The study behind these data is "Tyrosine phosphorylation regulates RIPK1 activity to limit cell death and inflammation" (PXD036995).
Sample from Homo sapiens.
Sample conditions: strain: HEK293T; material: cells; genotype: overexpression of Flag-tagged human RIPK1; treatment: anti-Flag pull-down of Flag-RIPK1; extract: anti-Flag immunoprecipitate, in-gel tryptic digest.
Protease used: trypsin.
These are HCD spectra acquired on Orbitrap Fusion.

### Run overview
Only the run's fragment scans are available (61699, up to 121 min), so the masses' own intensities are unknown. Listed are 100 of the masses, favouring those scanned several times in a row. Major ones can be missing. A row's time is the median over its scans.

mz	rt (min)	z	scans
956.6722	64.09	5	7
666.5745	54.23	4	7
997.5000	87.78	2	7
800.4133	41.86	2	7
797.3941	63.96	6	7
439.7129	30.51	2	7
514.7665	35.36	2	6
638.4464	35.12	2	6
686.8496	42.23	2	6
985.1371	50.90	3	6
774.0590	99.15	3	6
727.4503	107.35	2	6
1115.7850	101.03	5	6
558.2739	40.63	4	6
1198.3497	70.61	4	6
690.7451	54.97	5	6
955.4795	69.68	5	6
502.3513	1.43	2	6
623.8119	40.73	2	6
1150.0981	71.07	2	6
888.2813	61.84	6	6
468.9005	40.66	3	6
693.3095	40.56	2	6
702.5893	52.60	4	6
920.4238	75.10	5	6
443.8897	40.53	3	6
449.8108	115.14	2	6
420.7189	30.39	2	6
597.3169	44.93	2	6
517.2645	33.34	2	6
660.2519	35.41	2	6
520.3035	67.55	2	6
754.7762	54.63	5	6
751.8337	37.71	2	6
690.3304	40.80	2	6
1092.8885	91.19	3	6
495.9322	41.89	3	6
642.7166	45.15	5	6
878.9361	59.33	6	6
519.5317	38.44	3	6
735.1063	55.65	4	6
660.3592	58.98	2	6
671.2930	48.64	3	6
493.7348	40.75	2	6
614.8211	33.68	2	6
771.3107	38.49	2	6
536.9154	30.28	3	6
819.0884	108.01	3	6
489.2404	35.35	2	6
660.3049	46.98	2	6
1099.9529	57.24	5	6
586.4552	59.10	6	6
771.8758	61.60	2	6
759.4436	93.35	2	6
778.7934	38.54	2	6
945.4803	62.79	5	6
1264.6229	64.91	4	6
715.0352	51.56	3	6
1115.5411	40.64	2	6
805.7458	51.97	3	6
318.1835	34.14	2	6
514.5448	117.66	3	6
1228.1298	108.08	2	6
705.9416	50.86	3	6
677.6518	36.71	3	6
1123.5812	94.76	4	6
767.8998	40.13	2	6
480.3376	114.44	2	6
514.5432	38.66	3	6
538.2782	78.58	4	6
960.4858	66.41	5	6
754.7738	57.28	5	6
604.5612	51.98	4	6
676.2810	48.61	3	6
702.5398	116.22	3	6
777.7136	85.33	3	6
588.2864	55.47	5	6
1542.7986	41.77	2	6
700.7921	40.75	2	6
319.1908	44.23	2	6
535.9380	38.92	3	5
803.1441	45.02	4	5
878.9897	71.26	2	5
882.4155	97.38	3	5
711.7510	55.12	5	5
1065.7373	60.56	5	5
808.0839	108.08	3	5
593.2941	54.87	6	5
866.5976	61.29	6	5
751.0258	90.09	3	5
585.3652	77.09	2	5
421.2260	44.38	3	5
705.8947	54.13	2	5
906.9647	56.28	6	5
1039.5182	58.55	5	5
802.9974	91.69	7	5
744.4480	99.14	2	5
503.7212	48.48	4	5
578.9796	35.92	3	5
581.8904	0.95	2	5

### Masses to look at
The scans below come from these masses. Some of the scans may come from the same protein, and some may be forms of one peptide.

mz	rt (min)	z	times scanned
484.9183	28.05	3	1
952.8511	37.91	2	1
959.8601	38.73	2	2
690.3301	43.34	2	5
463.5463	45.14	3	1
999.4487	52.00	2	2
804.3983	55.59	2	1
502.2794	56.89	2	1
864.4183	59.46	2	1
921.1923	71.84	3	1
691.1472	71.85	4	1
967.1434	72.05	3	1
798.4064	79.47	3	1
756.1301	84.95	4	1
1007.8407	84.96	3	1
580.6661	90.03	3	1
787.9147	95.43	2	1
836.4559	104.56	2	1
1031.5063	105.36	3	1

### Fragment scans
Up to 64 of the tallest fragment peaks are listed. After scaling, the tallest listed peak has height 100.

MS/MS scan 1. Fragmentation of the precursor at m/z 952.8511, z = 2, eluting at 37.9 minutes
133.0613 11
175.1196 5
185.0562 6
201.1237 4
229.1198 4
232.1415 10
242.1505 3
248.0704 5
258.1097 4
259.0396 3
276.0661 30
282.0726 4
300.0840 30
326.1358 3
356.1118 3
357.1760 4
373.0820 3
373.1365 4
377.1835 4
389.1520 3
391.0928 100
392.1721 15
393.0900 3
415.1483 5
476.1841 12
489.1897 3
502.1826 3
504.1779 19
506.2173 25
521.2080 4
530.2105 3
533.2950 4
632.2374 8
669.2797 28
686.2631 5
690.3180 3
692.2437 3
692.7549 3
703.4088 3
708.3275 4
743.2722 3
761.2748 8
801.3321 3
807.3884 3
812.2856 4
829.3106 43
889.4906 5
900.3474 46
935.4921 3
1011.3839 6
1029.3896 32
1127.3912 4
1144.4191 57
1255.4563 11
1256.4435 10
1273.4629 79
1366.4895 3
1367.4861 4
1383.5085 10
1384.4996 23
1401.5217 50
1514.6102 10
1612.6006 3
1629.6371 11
Peptide call: DC[+57.0215]DLQEDEAC[+57.0215]YNC[+57.0215]GR
Assignment confidence: high, 99%
Source protein: Isoform 4 of CCHC-type zinc finger nucleic acid binding protein (CNBP, P62633-4)
What each peak is:
  175.1196 y1
  201.1237 internal DL-CO
  229.1198 internal DL
  232.1415 y2
  242.1505 internal LQ
  248.0704 a2
  258.1097 internal QE
  276.0661 b2
  357.1760 internal DLQ
  373.0820 b3-H2O
  373.1365 internal QED
  389.1520 internal C[+57.0215]DL
  391.0928 b3
  392.1721 y3
  476.1841 a4
  489.1897 y4-NH3
  502.1826 internal QEDE
  504.1779 b4
  506.2173 y4
  632.2374 b5
  669.2797 y5
  692.7549 y11-NH3++
  743.2722 b6-H2O
  761.2748 b6
  812.2856 y6-NH3
  829.3106 y6
  900.3474 y7
  1011.3839 y8-H2O
  1029.3896 y8
  1127.3912 y9-NH3
  1144.4191 y9
  1255.4563 y10-H2O
  1256.4435 y10-NH3
  1273.4629 y10
  1383.5085 y11-H2O
  1384.4996 y11-NH3
  1401.5217 y11
  1514.6102 y12
  1612.6006 y13-NH3
  1629.6371 y13

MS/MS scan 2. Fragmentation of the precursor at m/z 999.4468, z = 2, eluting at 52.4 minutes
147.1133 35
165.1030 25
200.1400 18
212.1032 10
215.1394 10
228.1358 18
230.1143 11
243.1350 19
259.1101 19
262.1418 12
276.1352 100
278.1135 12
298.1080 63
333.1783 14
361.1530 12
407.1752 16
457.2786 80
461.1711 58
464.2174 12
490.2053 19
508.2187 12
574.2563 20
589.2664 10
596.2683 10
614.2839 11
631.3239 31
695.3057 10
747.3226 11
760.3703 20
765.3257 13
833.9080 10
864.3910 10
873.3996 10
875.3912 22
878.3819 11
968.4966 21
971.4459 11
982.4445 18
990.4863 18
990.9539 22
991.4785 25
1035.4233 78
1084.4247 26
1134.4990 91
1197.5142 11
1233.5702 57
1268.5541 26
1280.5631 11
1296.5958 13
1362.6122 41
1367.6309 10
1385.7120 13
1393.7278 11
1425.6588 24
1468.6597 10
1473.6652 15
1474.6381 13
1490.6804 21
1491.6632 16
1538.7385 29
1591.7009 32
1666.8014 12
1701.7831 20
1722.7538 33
Peptide call: FQMTQEVVC[+57.0215]DEC[+71.0371]PNVK
Assignment confidence: fairly high, 90%
Source protein: DnaJ homolog subfamily B member 11 (DNAJB11, Q9UBS4)
What each peak is:
  147.1133 y1
  212.1032 internal PN
  230.1143 internal TQ
  259.1101 b2-NH3
  276.1352 b2
  361.1530 internal QMT
  407.1752 b3
  457.2786 y4
  490.2053 b4-H2O
  508.2187 b4
  631.3239 y5
  747.3226 b6-H2O
  760.3703 y6
  765.3257 b6
  864.3910 b7
  875.3912 y7
  1035.4233 y8
  1134.4990 y9
  1233.5702 y10
  1362.6122 y11
  1490.6804 y12
  1591.7009 y13
  1722.7538 y14

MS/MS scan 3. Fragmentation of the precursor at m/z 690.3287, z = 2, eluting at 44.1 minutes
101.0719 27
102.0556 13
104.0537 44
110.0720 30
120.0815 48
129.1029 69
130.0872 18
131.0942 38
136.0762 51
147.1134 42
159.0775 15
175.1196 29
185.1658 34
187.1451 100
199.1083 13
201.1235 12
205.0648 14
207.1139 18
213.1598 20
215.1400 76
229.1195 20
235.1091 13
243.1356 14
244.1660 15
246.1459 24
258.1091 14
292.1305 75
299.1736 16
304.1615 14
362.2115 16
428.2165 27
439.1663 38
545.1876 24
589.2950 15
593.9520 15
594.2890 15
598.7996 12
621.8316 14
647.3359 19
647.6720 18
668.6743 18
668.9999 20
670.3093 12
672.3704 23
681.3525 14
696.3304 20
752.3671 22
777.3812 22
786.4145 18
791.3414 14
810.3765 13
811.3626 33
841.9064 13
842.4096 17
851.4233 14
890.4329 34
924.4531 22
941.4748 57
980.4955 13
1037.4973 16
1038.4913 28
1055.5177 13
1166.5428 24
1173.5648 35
Peptide call: AYGM[+15.9949]PPSASAGQNL
Assignment confidence: fairly high, 90%
Source protein: Adenosine deaminase (ADA, P00813)
What each peak is:
  101.0719 imm(Q)
  104.0537 imm(M)
  136.0762 imm(Y)
  207.1139 a2
  229.1195 y2-NH3
  235.1091 b2
  246.1459 y2
  292.1305 b3
  439.1663 b4
  589.2950 y6
  791.3414 b8
  924.4531 y10-NH3
  941.4748 y10

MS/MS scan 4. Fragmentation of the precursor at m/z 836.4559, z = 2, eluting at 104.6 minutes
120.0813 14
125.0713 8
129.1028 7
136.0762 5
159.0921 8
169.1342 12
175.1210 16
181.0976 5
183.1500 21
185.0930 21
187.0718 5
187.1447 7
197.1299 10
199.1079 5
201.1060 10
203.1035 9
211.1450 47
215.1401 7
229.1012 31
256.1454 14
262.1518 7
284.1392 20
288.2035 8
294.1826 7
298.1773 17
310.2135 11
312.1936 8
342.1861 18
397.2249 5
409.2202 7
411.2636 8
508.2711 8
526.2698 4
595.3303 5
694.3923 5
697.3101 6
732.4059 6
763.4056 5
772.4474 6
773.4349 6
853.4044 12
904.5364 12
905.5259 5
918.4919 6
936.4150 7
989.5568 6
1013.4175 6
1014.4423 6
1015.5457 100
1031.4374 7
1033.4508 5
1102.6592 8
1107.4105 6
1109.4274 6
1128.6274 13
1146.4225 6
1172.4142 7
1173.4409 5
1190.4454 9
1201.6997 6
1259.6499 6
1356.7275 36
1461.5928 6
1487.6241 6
Peptide call: TTLPMLPWLMAEIR
Assignment confidence: high, 99%
Source protein: TBC1 domain family member 4 (TBC1D4, O60343)
What each peak is:
  159.0921 imm(W)
  175.1210 y1
  185.0930 b2-H2O
  203.1035 b2
  288.2035 y2
  294.1826 internal TLP-H2O
  298.1773 b3-H2O
  312.1936 internal TLP
  342.1861 internal LPM
  397.2249 internal LPW
  508.2711 y8++
  526.2698 b5-H2O
  732.4059 y6
  918.4919 y7
  1015.5457 y8
  1128.6274 y9
  1259.6499 y10
  1356.7275 y11

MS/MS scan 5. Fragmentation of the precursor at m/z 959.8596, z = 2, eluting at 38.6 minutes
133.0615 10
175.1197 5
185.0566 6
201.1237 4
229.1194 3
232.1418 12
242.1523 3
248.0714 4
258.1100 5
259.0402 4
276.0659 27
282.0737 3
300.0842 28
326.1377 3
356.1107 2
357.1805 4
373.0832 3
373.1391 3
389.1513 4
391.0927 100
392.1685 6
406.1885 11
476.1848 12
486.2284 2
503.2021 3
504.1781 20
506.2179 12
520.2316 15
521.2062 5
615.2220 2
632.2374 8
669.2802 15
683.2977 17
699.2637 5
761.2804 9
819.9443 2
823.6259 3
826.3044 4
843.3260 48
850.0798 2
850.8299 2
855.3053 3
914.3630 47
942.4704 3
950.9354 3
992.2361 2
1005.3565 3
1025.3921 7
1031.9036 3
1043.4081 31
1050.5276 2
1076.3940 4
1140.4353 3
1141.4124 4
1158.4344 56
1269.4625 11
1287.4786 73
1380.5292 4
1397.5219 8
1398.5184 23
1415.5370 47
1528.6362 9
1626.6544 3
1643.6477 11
Compared with scan 1, this peptide measures about 14.02 Da heavier. The peaks in common include scan 1's b2, b3, b4, b5, b6, y1 and y2. Shifted by that mass: that scan's y3 to 406.1885, y4 to 520.2316, y5 to 683.2977, y6 to 843.3260, y7 to 914.3630.
Peptide call: DC[+57.0215]DLQEDEAC[+57.0215]YNC[+71.0371]GR
Assignment confidence: fairly high, 90%
Source protein: Isoform 4 of CCHC-type zinc finger nucleic acid binding protein (CNBP, P62633-4)
What each peak is:
  175.1197 y1
  201.1237 internal DL-CO
  229.1194 internal DL
  232.1418 y2
  242.1523 internal LQ
  248.0714 a2
  258.1100 internal QE
  276.0659 b2
  357.1805 internal DLQ
  373.0832 b3-H2O
  373.1391 internal QED
  389.1513 internal C[+57.0215]DL
  391.0927 b3
  406.1885 y3
  476.1848 a4
  503.2021 y4-NH3
  504.1781 b4
  520.2316 y4
  632.2374 b5
  683.2977 y5
  699.2637 y11-H2O++
  761.2804 b6
  826.3044 y6-NH3
  843.3260 y6
  914.3630 y7
  1005.3565 b8
  1025.3921 y8-H2O
  1043.4081 y8
  1076.3940 b9
  1140.4353 y9-H2O
  1141.4124 y9-NH3
  1158.4344 y9
  1269.4625 y10-H2O
  1287.4786 y10
  1397.5219 y11-H2O
  1398.5184 y11-NH3
  1415.5370 y11
  1643.6477 y13

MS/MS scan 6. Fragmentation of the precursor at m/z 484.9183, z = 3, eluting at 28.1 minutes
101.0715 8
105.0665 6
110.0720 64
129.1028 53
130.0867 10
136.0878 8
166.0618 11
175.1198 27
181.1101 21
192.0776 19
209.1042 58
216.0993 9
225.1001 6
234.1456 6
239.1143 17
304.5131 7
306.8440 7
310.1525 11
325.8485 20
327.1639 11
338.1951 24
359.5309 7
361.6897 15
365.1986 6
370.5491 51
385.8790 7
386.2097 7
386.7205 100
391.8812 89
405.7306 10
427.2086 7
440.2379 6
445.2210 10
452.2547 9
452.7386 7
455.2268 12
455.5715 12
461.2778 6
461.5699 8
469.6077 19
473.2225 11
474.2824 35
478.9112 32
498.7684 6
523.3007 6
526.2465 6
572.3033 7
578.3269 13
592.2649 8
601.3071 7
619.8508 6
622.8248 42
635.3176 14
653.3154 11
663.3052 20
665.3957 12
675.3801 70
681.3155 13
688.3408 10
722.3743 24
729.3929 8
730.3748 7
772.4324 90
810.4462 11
Peptide call: AHTFSHPPSSTKR
Assignment confidence: high, 99%
Source protein: TBC1 domain family member 4 (TBC1D4, O60343)
What each peak is:
  110.0720 imm(H)
  175.1198 y1
  181.1101 a2
  209.1042 b2
  225.1001 internal SH
  239.1143 internal HT
  310.1525 b3
  338.1951 y6++
  386.7205 y7++
  478.9112 precursor-H2O+++
  498.7684 y9++
  526.2465 b5-H2O
  572.3033 y10++
  578.3269 y5
  622.8248 y11++
  653.3154 a6
  663.3052 b6-H2O
  675.3801 y6
  681.3155 b6
  772.4324 y7

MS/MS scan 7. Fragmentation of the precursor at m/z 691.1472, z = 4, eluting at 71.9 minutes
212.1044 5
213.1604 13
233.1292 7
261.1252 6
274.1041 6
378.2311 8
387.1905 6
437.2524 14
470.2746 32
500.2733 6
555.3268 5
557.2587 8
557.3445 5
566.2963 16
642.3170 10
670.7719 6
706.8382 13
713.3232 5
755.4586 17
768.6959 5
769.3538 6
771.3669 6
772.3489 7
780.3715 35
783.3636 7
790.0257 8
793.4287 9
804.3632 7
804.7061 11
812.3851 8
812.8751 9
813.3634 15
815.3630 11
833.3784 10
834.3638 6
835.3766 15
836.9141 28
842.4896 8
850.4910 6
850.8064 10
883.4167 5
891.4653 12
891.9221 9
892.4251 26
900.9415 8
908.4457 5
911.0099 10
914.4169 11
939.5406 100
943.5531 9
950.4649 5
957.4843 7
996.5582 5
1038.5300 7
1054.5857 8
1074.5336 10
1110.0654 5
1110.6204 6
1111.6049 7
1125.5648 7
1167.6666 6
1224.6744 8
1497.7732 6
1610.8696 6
Peptide call: VLGDTLLTKPVEISADGLPSPNQLKR
Assignment confidence: fairly high, 90%
Source protein: 1-phosphatidylinositol 4,5-bisphosphate phosphodiesterase gamma-1 (PLCG1, P19174)
What each peak is:
  213.1604 b2
  274.1041 internal GDT
  378.2311 y6++
  387.1905 internal LGDT
  470.2746 y8++
  555.3268 y10++
  755.4586 y6
  842.4896 y7
  939.5406 y8
  1224.6744 y11

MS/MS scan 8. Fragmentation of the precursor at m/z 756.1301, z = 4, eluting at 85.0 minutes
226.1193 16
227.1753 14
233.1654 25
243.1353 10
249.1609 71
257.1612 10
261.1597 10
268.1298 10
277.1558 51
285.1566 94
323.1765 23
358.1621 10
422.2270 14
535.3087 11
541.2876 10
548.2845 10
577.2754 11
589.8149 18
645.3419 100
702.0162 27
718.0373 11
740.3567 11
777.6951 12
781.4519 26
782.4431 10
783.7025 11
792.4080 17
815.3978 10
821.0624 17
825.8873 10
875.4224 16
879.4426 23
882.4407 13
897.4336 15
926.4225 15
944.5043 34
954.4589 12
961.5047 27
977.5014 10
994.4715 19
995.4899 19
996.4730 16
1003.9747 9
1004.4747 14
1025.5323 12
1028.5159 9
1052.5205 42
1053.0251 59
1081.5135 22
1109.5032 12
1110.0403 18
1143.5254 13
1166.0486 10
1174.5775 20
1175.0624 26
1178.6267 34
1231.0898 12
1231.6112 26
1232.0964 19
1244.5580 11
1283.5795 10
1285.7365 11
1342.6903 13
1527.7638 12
Peptide call: NGILYLEDPVNHEWYPHYFVLTSSK
Assignment confidence: high, 99%
Source protein: 1-phosphatidylinositol 4,5-bisphosphate phosphodiesterase gamma-1 (PLCG1, P19174)
What each peak is:
  257.1612 a3
  268.1298 b3-NH3
  285.1566 b3
  358.1621 internal LED
  422.2270 y4
  535.3087 y5
  541.2876 y9++
  577.2754 internal PVNHE
  589.8149 y10++
  702.0162 y17+++
  740.3567 y18+++
  781.4519 y7
  821.0624 y20+++
  875.4224 y21+++
  897.4336 y14++
  944.5043 y8
  954.4589 y15++
  995.4899 y16-NH3++
  1052.5205 y17++
  1053.0251 y17++ isotope
  1110.0403 y18++
  1166.0486 y19-NH3++
  1178.6267 y10
  1231.0898 y20++
  1527.7638 y12
Probable second peptide in the scan: YLEQLHQLYSDSFPMELR [z=3] - b2 277.1558, y4 548.2845, y5 645.3419, y6 792.4080, y7 879.4426, y8 994.4715, y10 1244.5580

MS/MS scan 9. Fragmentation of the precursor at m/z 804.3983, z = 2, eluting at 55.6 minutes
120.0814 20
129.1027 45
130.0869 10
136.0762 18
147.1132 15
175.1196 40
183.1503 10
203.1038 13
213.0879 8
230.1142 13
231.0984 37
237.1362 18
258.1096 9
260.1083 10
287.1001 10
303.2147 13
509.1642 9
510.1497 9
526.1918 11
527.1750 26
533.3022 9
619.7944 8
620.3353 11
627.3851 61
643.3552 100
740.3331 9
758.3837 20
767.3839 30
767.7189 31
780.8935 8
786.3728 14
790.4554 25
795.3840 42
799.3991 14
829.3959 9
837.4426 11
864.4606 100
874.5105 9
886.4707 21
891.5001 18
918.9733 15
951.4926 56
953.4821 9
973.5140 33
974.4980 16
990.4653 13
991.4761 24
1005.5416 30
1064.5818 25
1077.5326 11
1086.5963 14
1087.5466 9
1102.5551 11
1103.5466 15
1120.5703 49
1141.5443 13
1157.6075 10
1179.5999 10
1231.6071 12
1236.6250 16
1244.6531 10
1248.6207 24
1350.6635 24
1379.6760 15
Peptide call: QENGDLSPFSGTSLR
Assignment confidence: fairly high, 90%
Source protein: a variant or close relative of 1-phosphatidylinositol 4,5-bisphosphate phosphodiesterase gamma-1 (PLCG1, P19174)
What each peak is:
  120.0814 imm(F)
  175.1196 y1
  230.1142 a2
  258.1096 b2
  287.1001 internal NGD
  526.1918 b5-H2O
  527.1750 b5-NH3
  533.3022 y5
  620.3353 y6
  795.3840 precursor-H2O++
  864.4606 y8
  951.4926 y9
  1064.5818 y10
  1179.5999 y11
  1236.6250 y12
  1350.6635 y13

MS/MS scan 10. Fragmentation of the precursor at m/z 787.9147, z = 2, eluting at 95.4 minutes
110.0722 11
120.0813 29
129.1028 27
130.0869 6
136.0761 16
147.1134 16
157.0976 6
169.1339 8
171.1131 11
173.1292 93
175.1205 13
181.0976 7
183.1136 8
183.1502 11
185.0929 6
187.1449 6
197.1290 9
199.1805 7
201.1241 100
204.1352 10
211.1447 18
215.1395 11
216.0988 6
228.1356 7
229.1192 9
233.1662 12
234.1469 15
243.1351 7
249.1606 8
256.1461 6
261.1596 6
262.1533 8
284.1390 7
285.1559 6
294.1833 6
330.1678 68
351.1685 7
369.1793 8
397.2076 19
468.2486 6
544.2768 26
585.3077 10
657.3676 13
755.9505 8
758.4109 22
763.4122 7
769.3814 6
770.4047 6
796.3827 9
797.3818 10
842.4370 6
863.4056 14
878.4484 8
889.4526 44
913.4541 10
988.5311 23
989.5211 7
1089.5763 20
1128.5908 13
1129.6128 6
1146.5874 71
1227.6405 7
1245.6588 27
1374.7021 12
Peptide call: SLEVGTVMTLFYSK
Assignment confidence: high, 99%
Source protein: 1-phosphatidylinositol 4,5-bisphosphate phosphodiesterase gamma-1 (PLCG1, P19174)
What each peak is:
  120.0813 imm(F)
  129.1028 y1-H2O
  130.0869 y1-NH3
  136.0761 imm(Y)
  147.1134 y1
  157.0976 internal VG
  173.1292 a2
  183.1136 b2-H2O
  187.1449 internal TL-CO
  197.1290 internal TL-H2O
  201.1241 b2
  215.1395 internal TL
  229.1192 internal EV
  233.1662 internal LF-CO
  234.1469 y2
  243.1351 internal LE
  261.1596 internal LF
  330.1678 b3
  397.2076 y3
  468.2486 b5-H2O
  544.2768 y4
  657.3676 y5
  758.4109 y6
  889.4526 y7
  988.5311 y8
  1089.5763 y9
  1128.5908 y10-H2O
  1146.5874 y10
  1227.6405 y11-H2O
  1245.6588 y11
  1374.7021 y12

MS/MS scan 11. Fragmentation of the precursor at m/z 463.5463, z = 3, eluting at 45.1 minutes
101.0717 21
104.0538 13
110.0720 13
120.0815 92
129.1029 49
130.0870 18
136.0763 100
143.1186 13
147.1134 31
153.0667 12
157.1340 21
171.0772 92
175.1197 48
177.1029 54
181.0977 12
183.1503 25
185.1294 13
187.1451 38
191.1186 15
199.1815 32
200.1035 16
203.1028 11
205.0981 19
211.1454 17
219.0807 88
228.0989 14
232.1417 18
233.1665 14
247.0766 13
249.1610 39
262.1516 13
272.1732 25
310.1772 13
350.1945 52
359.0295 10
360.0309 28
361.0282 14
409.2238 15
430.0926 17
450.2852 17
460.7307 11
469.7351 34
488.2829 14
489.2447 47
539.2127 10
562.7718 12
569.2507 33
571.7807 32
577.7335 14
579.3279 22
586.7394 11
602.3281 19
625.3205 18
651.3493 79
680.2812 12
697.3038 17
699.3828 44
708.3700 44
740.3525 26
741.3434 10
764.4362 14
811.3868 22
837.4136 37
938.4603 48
Peptide call: DMGFTEEEFKR
Assignment confidence: high, 99%
Source protein: Adenosine deaminase (ADA, P00813)
What each peak is:
  104.0538 imm(M)
  120.0815 imm(F)
  175.1197 y1
  219.0807 a2
  247.0766 b2
  450.2852 y3
  460.7307 y7-H2O++
  469.7351 y7++
  562.7718 y9-H2O++
  571.7807 y9++
  579.3279 y4
  708.3700 y5
  837.4136 y6
  938.4603 y7

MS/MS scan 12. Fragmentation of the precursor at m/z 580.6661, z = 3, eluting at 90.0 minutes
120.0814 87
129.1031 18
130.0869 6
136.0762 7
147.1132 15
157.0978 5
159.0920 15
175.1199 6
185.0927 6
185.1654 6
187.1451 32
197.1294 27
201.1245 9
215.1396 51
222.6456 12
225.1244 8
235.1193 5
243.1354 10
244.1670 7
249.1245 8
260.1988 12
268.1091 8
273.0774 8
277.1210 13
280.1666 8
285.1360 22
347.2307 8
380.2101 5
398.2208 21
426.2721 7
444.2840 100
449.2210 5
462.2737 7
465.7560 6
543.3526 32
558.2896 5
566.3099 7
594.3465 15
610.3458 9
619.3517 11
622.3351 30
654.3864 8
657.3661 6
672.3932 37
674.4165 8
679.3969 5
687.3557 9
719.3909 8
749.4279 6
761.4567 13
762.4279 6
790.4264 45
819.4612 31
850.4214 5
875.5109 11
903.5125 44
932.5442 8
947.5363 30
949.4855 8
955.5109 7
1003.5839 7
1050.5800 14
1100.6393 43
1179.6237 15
Peptide call: ELLFHPALFEVPSLK
Assignment confidence: high, 99%
Source protein: Nuclear receptor-binding protein (NRBP1, Q9UHY1)
What each peak is:
  120.0814 imm(F)
  129.1031 y1-H2O
  130.0869 y1-NH3
  147.1132 y1
  157.0978 internal PS-CO
  185.0927 internal PS
  197.1294 internal VP
  201.1245 internal SL
  215.1396 a2
  222.6456 y4++
  225.1244 b2-H2O
  235.1193 internal HP
  243.1354 b2
  249.1245 internal FE-CO
  260.1988 y2
  277.1210 internal FE
  285.1360 internal FH
  347.2307 y3
  398.2208 internal LFH
  426.2721 y4-H2O
  444.2840 y4
  543.3526 y5
  610.3458 y11-H2O++
  619.3517 y11++
  622.3351 b5-H2O
  654.3864 y6-H2O
  657.3661 internal PALFEV
  672.3932 y6
  719.3909 b6-H2O
  749.4279 y13++
  790.4264 b7-H2O
  819.4612 y7
  903.5125 b8-H2O
  932.5442 y8
  1003.5839 y9
  1050.5800 b9-H2O
  1100.6393 y10
  1179.6237 b10-H2O

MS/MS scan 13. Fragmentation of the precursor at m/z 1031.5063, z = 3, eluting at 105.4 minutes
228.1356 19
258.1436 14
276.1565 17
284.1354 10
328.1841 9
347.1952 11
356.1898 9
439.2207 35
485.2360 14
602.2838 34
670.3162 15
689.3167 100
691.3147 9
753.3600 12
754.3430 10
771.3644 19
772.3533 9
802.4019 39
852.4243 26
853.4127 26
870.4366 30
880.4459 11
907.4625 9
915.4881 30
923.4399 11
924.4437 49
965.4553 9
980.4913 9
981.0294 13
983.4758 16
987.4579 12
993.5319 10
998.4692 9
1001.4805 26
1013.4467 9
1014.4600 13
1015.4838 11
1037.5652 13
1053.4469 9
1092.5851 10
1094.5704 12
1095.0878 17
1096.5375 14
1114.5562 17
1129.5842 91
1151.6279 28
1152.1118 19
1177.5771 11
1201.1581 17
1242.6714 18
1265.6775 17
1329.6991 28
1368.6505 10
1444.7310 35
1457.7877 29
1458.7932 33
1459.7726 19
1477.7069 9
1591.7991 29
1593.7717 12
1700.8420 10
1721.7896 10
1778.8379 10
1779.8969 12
Peptide call: VQQEGQTVMLGNSEFDSLVDLISYYEK
Assignment confidence: high, 99%
Source protein: 1-phosphatidylinositol 4,5-bisphosphate phosphodiesterase gamma-1 (PLCG1, P19174)
What each peak is:
  228.1356 b2
  258.1436 y2-H2O
  276.1565 y2
  356.1898 b3
  439.2207 y3
  485.2360 b4
  602.2838 y4
  670.3162 b6
  689.3167 y5
  753.3600 b7-H2O
  754.3430 b7-NH3
  771.3644 b7
  802.4019 y6
  852.4243 b8-H2O
  853.4127 b8-NH3
  870.4366 b8
  915.4881 y7
  983.4758 b9-H2O
  1001.4805 b9
  1114.5562 b10
  1129.5842 y9
  1242.6714 y10
  1329.6991 y11
  1444.7310 y12
  1591.7991 y13

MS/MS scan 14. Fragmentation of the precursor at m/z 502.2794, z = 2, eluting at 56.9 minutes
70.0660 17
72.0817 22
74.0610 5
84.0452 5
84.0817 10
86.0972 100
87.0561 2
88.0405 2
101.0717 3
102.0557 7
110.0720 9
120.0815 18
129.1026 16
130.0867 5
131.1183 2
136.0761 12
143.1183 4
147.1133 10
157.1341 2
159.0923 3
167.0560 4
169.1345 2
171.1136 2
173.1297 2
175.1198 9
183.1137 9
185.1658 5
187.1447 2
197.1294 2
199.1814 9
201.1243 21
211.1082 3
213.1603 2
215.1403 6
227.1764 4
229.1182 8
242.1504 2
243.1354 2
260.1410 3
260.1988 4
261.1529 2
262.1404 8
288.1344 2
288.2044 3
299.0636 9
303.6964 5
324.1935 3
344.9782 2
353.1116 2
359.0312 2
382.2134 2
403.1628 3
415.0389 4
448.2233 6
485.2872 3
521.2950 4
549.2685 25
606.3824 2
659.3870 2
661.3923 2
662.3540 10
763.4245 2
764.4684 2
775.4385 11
Peptide call: EVLITWDK
Assignment confidence: high, 99%
Source protein: TBC1 domain family member 4 (TBC1D4, O60343)
What each peak is:
  72.0817 imm(V)
  74.0610 imm(T)
  84.0452 imm(E-H2O)
  84.0817 imm(K-NH3)
  86.0972 imm(L/I)
  88.0405 imm(D)
  102.0557 a1
  129.1026 y1-H2O
  130.0867 y1-NH3
  147.1133 y1
  159.0923 imm(W)
  185.1658 internal VL-CO
  187.1447 internal IT-CO
  197.1294 internal IT-H2O
  199.1814 internal LI-CO
  201.1243 a2
  211.1082 b2-H2O
  213.1603 internal VL
  215.1403 internal IT
  227.1764 internal LI
  229.1182 b2
  260.1410 internal TW-CO
  262.1404 y2
  288.1344 internal TW
  324.1935 b3-H2O
  403.1628 internal TWD
  448.2233 y3
  549.2685 y4
  662.3540 y5
  775.4385 y6

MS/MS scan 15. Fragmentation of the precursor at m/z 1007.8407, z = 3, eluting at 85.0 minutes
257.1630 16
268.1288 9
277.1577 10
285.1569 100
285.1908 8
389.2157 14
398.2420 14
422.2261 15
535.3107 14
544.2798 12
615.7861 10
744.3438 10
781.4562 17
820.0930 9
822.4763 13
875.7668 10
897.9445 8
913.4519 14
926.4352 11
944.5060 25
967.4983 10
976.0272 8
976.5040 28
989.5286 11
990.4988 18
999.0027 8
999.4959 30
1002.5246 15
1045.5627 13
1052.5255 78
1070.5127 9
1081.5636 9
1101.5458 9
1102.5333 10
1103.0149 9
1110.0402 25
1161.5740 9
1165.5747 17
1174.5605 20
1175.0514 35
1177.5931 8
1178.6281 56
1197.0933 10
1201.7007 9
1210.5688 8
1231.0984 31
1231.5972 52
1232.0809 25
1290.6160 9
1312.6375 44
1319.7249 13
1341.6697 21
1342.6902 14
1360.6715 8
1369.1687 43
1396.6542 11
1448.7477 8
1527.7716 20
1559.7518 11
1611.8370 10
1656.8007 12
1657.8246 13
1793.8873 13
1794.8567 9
Same neutral mass as scan 8, at another charge and at about the same time. The peaks in common include that scan's y5, y7, y8, y10, y12, y17++, y18++ and y20++.
Peptide call: NGILYLEDPVNHEWYPHYFVLTSSK
Assignment confidence: high, 99%
Source protein: 1-phosphatidylinositol 4,5-bisphosphate phosphodiesterase gamma-1 (PLCG1, P19174)
What each peak is:
  257.1630 a3
  268.1288 b3-NH3
  277.1577 internal LY
  285.1569 b3
  398.2420 b4
  422.2261 y4
  535.3107 y5
  544.2798 b5-NH3
  781.4562 y7
  944.5060 y8
  1052.5255 y17++
  1081.5636 y9
  1110.0402 y18++
  1174.5605 y19++
  1178.6281 y10
  1231.0984 y20++
  1231.5972 y20++ isotope
  1312.6375 y21++
  1341.6697 y11
  1360.6715 y22-NH3++
  1369.1687 y22++
  1527.7716 y12
  1656.8007 y13
  1793.8873 y14

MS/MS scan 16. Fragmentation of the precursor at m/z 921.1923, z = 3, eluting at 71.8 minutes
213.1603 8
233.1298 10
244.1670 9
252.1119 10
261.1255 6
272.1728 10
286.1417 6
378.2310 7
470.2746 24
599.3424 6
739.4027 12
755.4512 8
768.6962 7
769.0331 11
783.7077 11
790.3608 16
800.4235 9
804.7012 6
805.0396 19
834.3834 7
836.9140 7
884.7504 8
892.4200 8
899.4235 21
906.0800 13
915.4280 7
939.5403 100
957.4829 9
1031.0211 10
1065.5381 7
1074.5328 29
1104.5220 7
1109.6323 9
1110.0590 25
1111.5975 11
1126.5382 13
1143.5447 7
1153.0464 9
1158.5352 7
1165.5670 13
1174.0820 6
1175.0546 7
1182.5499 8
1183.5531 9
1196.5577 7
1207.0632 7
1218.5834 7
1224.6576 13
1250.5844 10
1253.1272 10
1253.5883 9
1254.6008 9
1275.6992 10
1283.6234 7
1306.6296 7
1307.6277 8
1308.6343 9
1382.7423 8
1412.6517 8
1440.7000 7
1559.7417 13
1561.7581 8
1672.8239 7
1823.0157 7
Same neutral mass as scan 7, at another charge and at about the same time. The peaks in common include scan 7's b2, y6, y6++, y8, y8++ and y11.
Peptide call: VLGDTLLTKPVEISADGLPSPNQLKR
Assignment confidence: fairly high, 90%
Source protein: 1-phosphatidylinositol 4,5-bisphosphate phosphodiesterase gamma-1 (PLCG1, P19174)
What each peak is:
  213.1603 b2
  286.1417 internal LGD
  378.2310 y6++
  470.2746 y8++
  599.3424 b6
  739.4027 y14-H2O++
  755.4512 y6
  939.5403 y8
  1109.6323 y10
  1224.6576 y11
  1382.7423 y13
  1823.0157 b18

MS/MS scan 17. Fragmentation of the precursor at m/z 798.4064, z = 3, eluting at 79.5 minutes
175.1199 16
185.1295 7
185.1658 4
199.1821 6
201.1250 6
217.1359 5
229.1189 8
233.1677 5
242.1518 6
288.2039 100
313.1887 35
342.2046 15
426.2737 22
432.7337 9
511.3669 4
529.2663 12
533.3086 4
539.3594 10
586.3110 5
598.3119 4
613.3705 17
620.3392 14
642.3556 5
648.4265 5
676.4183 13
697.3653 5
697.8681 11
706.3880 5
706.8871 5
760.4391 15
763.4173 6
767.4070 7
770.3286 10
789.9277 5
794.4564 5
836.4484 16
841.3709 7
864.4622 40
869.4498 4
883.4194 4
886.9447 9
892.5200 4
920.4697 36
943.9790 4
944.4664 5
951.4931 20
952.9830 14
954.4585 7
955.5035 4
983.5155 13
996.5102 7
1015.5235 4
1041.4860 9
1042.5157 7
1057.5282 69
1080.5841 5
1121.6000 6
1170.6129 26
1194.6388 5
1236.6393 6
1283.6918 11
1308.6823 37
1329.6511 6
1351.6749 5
Compared with scan 9, the neutral mass is about 785.42 Da heavier. Shared peaks include that scan's y1, y5, y6, y8, y9 and y12.
Peptide call: IDIFPAKQEN[+0.9840]GDLSPFSGTSLR
Assignment confidence: fairly high, 95%
Source protein: a variant or close relative of 1-phosphatidylinositol 4,5-bisphosphate phosphodiesterase gamma-1 (PLCG1, P19174)
What each peak is:
  175.1199 y1
  201.1250 a2
  229.1189 b2
  288.2039 y2
  342.2046 b3
  432.7337 y8++
  533.3086 y5
  620.3392 y6
  767.4070 y7
  864.4622 y8
  943.9790 y18-H2O++
  944.4664 y18-NH3++
  951.4931 y9
  952.9830 y18++
  1236.6393 y12
  1329.6511 b12
  1351.6749 y13

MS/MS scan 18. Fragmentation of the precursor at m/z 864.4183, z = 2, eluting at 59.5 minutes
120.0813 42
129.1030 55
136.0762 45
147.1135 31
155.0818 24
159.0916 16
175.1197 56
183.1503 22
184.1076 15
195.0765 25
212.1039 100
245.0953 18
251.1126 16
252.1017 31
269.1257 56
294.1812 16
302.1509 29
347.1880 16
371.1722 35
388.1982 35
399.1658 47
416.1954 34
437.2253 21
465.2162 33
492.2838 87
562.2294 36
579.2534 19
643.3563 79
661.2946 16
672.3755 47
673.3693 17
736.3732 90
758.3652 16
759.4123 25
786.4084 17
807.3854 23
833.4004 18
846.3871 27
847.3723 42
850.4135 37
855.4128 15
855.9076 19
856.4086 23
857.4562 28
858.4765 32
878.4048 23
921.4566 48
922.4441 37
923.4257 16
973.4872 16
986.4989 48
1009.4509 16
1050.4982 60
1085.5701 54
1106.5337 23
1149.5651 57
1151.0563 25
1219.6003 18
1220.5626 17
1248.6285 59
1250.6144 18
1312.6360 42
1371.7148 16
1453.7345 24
Peptide call: NPGFYVEANPM[+15.9949]PTFK
Assignment confidence: high, 99%
Source protein: 1-phosphatidylinositol 4,5-bisphosphate phosphodiesterase gamma-1 (PLCG1, P19174)
What each peak is:
  120.0813 imm(F)
  129.1030 y1-H2O
  136.0762 imm(Y)
  147.1135 y1
  155.0818 internal PG
  184.1076 a2
  195.0765 b2-NH3
  212.1039 b2
  245.0953 internal PM[+15.9949]
  251.1126 b3-H2O
  252.1017 b3-NH3
  269.1257 b3
  294.1812 y2
  302.1509 internal PGF
  388.1982 a4
  399.1658 b4-NH3
  416.1954 b4
  465.2162 internal PGFY
  492.2838 y4
  562.2294 b5-NH3
  579.2534 b5
  661.2946 b6-NH3
  672.3755 y6-CH4SO
  736.3732 y6
  807.3854 y14++
  850.4135 y7
  855.4128 precursor-H2O++
  855.9076 precursor-NH3++
  856.4086 precursor-NH3++ isotope
  857.4562 y8-CH4SO
  878.4048 b8
  921.4566 y8
  986.4989 y9-CH4SO
  1050.4982 y9
  1085.5701 y10-CH4SO
  1149.5651 y10
  1248.6285 y11-CH4SO
  1312.6360 y11

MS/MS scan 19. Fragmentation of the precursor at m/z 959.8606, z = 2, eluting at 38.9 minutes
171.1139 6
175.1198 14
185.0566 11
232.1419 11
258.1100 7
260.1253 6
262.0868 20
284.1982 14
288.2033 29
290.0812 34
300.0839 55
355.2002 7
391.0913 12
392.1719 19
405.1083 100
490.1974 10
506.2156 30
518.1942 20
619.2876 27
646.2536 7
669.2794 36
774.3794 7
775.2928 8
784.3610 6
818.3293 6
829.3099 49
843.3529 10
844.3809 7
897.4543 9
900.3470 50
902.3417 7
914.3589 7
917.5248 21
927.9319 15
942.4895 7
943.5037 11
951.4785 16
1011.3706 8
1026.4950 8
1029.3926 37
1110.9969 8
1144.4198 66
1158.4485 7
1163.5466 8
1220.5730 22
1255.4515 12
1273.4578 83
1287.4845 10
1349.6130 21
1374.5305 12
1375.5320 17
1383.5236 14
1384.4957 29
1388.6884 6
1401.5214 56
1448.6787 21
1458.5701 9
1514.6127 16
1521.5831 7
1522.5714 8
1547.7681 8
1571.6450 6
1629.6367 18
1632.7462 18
Peptide call: no reliable match

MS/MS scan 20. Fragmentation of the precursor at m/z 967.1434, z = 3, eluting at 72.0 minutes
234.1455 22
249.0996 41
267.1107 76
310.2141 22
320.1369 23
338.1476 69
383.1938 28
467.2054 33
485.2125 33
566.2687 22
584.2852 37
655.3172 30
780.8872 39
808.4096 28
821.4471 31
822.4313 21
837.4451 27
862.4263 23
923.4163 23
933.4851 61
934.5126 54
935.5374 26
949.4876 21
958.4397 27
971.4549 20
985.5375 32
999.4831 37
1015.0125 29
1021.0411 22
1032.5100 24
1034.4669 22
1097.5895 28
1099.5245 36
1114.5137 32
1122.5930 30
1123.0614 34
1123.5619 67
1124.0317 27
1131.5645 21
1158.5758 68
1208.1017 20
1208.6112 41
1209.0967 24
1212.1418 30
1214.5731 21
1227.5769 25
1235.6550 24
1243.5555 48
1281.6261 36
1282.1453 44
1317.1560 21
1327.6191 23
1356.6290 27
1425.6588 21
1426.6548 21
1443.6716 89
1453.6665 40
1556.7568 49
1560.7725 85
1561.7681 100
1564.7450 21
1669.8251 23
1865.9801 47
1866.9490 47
Peptide call: EHAFVASEYPVILSIEDHC[+57.0215]SIAQQR
Assignment confidence: high, 99%
Source protein: 1-phosphatidylinositol 4,5-bisphosphate phosphodiesterase gamma-1 (PLCG1, P19174)
What each peak is:
  249.0996 b2-H2O
  267.1107 b2
  310.2141 internal PVI
  320.1369 b3-H2O
  338.1476 b3
  467.2054 b4-H2O
  485.2125 b4
  566.2687 b10++
  584.2852 b5
  655.3172 b6
  862.4263 y7
  933.4851 y16++
  999.4831 y8
  1015.0125 y17++
  1034.4669 b9
  1099.5245 b19++
  1114.5137 y9
  1123.0614 y19++
  1123.5619 y19++ isotope
  1158.5758 y20++
  1208.1017 y21++
  1208.6112 y21++ isotope
  1243.5555 y10
  1281.6261 y22++
  1317.1560 y23++
  1356.6290 y11
  1425.6588 y12-H2O
  1426.6548 y12-NH3
  1443.6716 y12
  1556.7568 y13
  1669.8251 y14
  1865.9801 y16

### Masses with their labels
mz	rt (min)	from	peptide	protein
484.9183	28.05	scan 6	AHTFSHPPSSTKR	TBC1D4
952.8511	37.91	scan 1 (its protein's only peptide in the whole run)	DC[+57.0215]DLQEDEAC[+57.0215]YNC[+57.0215]GR	CNBP (rests on one peptide)
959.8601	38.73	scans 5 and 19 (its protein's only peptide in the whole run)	DC[+57.0215]DLQEDEAC[+57.0215]YNC[+71.0371]GR	CNBP (rests on one peptide)
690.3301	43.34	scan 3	AYGM[+15.9949]PPSASAGQNL	ADA
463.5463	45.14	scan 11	DMGFTEEEFKR	ADA
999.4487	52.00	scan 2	FQMTQEVVC[+57.0215]DEC[+71.0371]PNVK	DNAJB11
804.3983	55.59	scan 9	QENGDLSPFSGTSLR	a variant or close relative of PLCG1
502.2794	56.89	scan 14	EVLITWDK	TBC1D4
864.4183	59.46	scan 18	NPGFYVEANPM[+15.9949]PTFK	PLCG1
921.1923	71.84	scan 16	VLGDTLLTKPVEISADGLPSPNQLKR	PLCG1
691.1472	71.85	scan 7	VLGDTLLTKPVEISADGLPSPNQLKR	PLCG1
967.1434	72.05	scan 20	EHAFVASEYPVILSIEDHC[+57.0215]SIAQQR	PLCG1
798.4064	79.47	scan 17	IDIFPAKQEN[+0.9840]GDLSPFSGTSLR	a variant or close relative of PLCG1
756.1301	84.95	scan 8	NGILYLEDPVNHEWYPHYFVLTSSK	PLCG1
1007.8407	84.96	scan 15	NGILYLEDPVNHEWYPHYFVLTSSK	PLCG1
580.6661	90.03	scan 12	ELLFHPALFEVPSLK	NRBP1
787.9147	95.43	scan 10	SLEVGTVMTLFYSK	PLCG1
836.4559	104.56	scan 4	TTLPMLPWLMAEIR	TBC1D4
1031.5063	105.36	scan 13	VQQEGQTVMLGNSEFDSLVDLISYYEK	PLCG1

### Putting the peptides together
- Scans 3 and 11: 2 peptides of Adenosine deaminase (ADA, P00813). These scans cover residues 314-324 and 350-363 of its 363 residues.
- Scans 4, 6 and 14: 3 peptides of TBC1 domain family member 4 (TBC1D4, O60343). These scans cover residues 50-63, 640-652 and 888-895 of its 1298 residues.
- Scans 7, 8, 9, 10, 13, 15, 16, 17, 18 and 20: 8 peptides of 1-phosphatidylinositol 4,5-bisphosphate phosphodiesterase gamma-1 (PLCG1, P19174) or of its close relatives.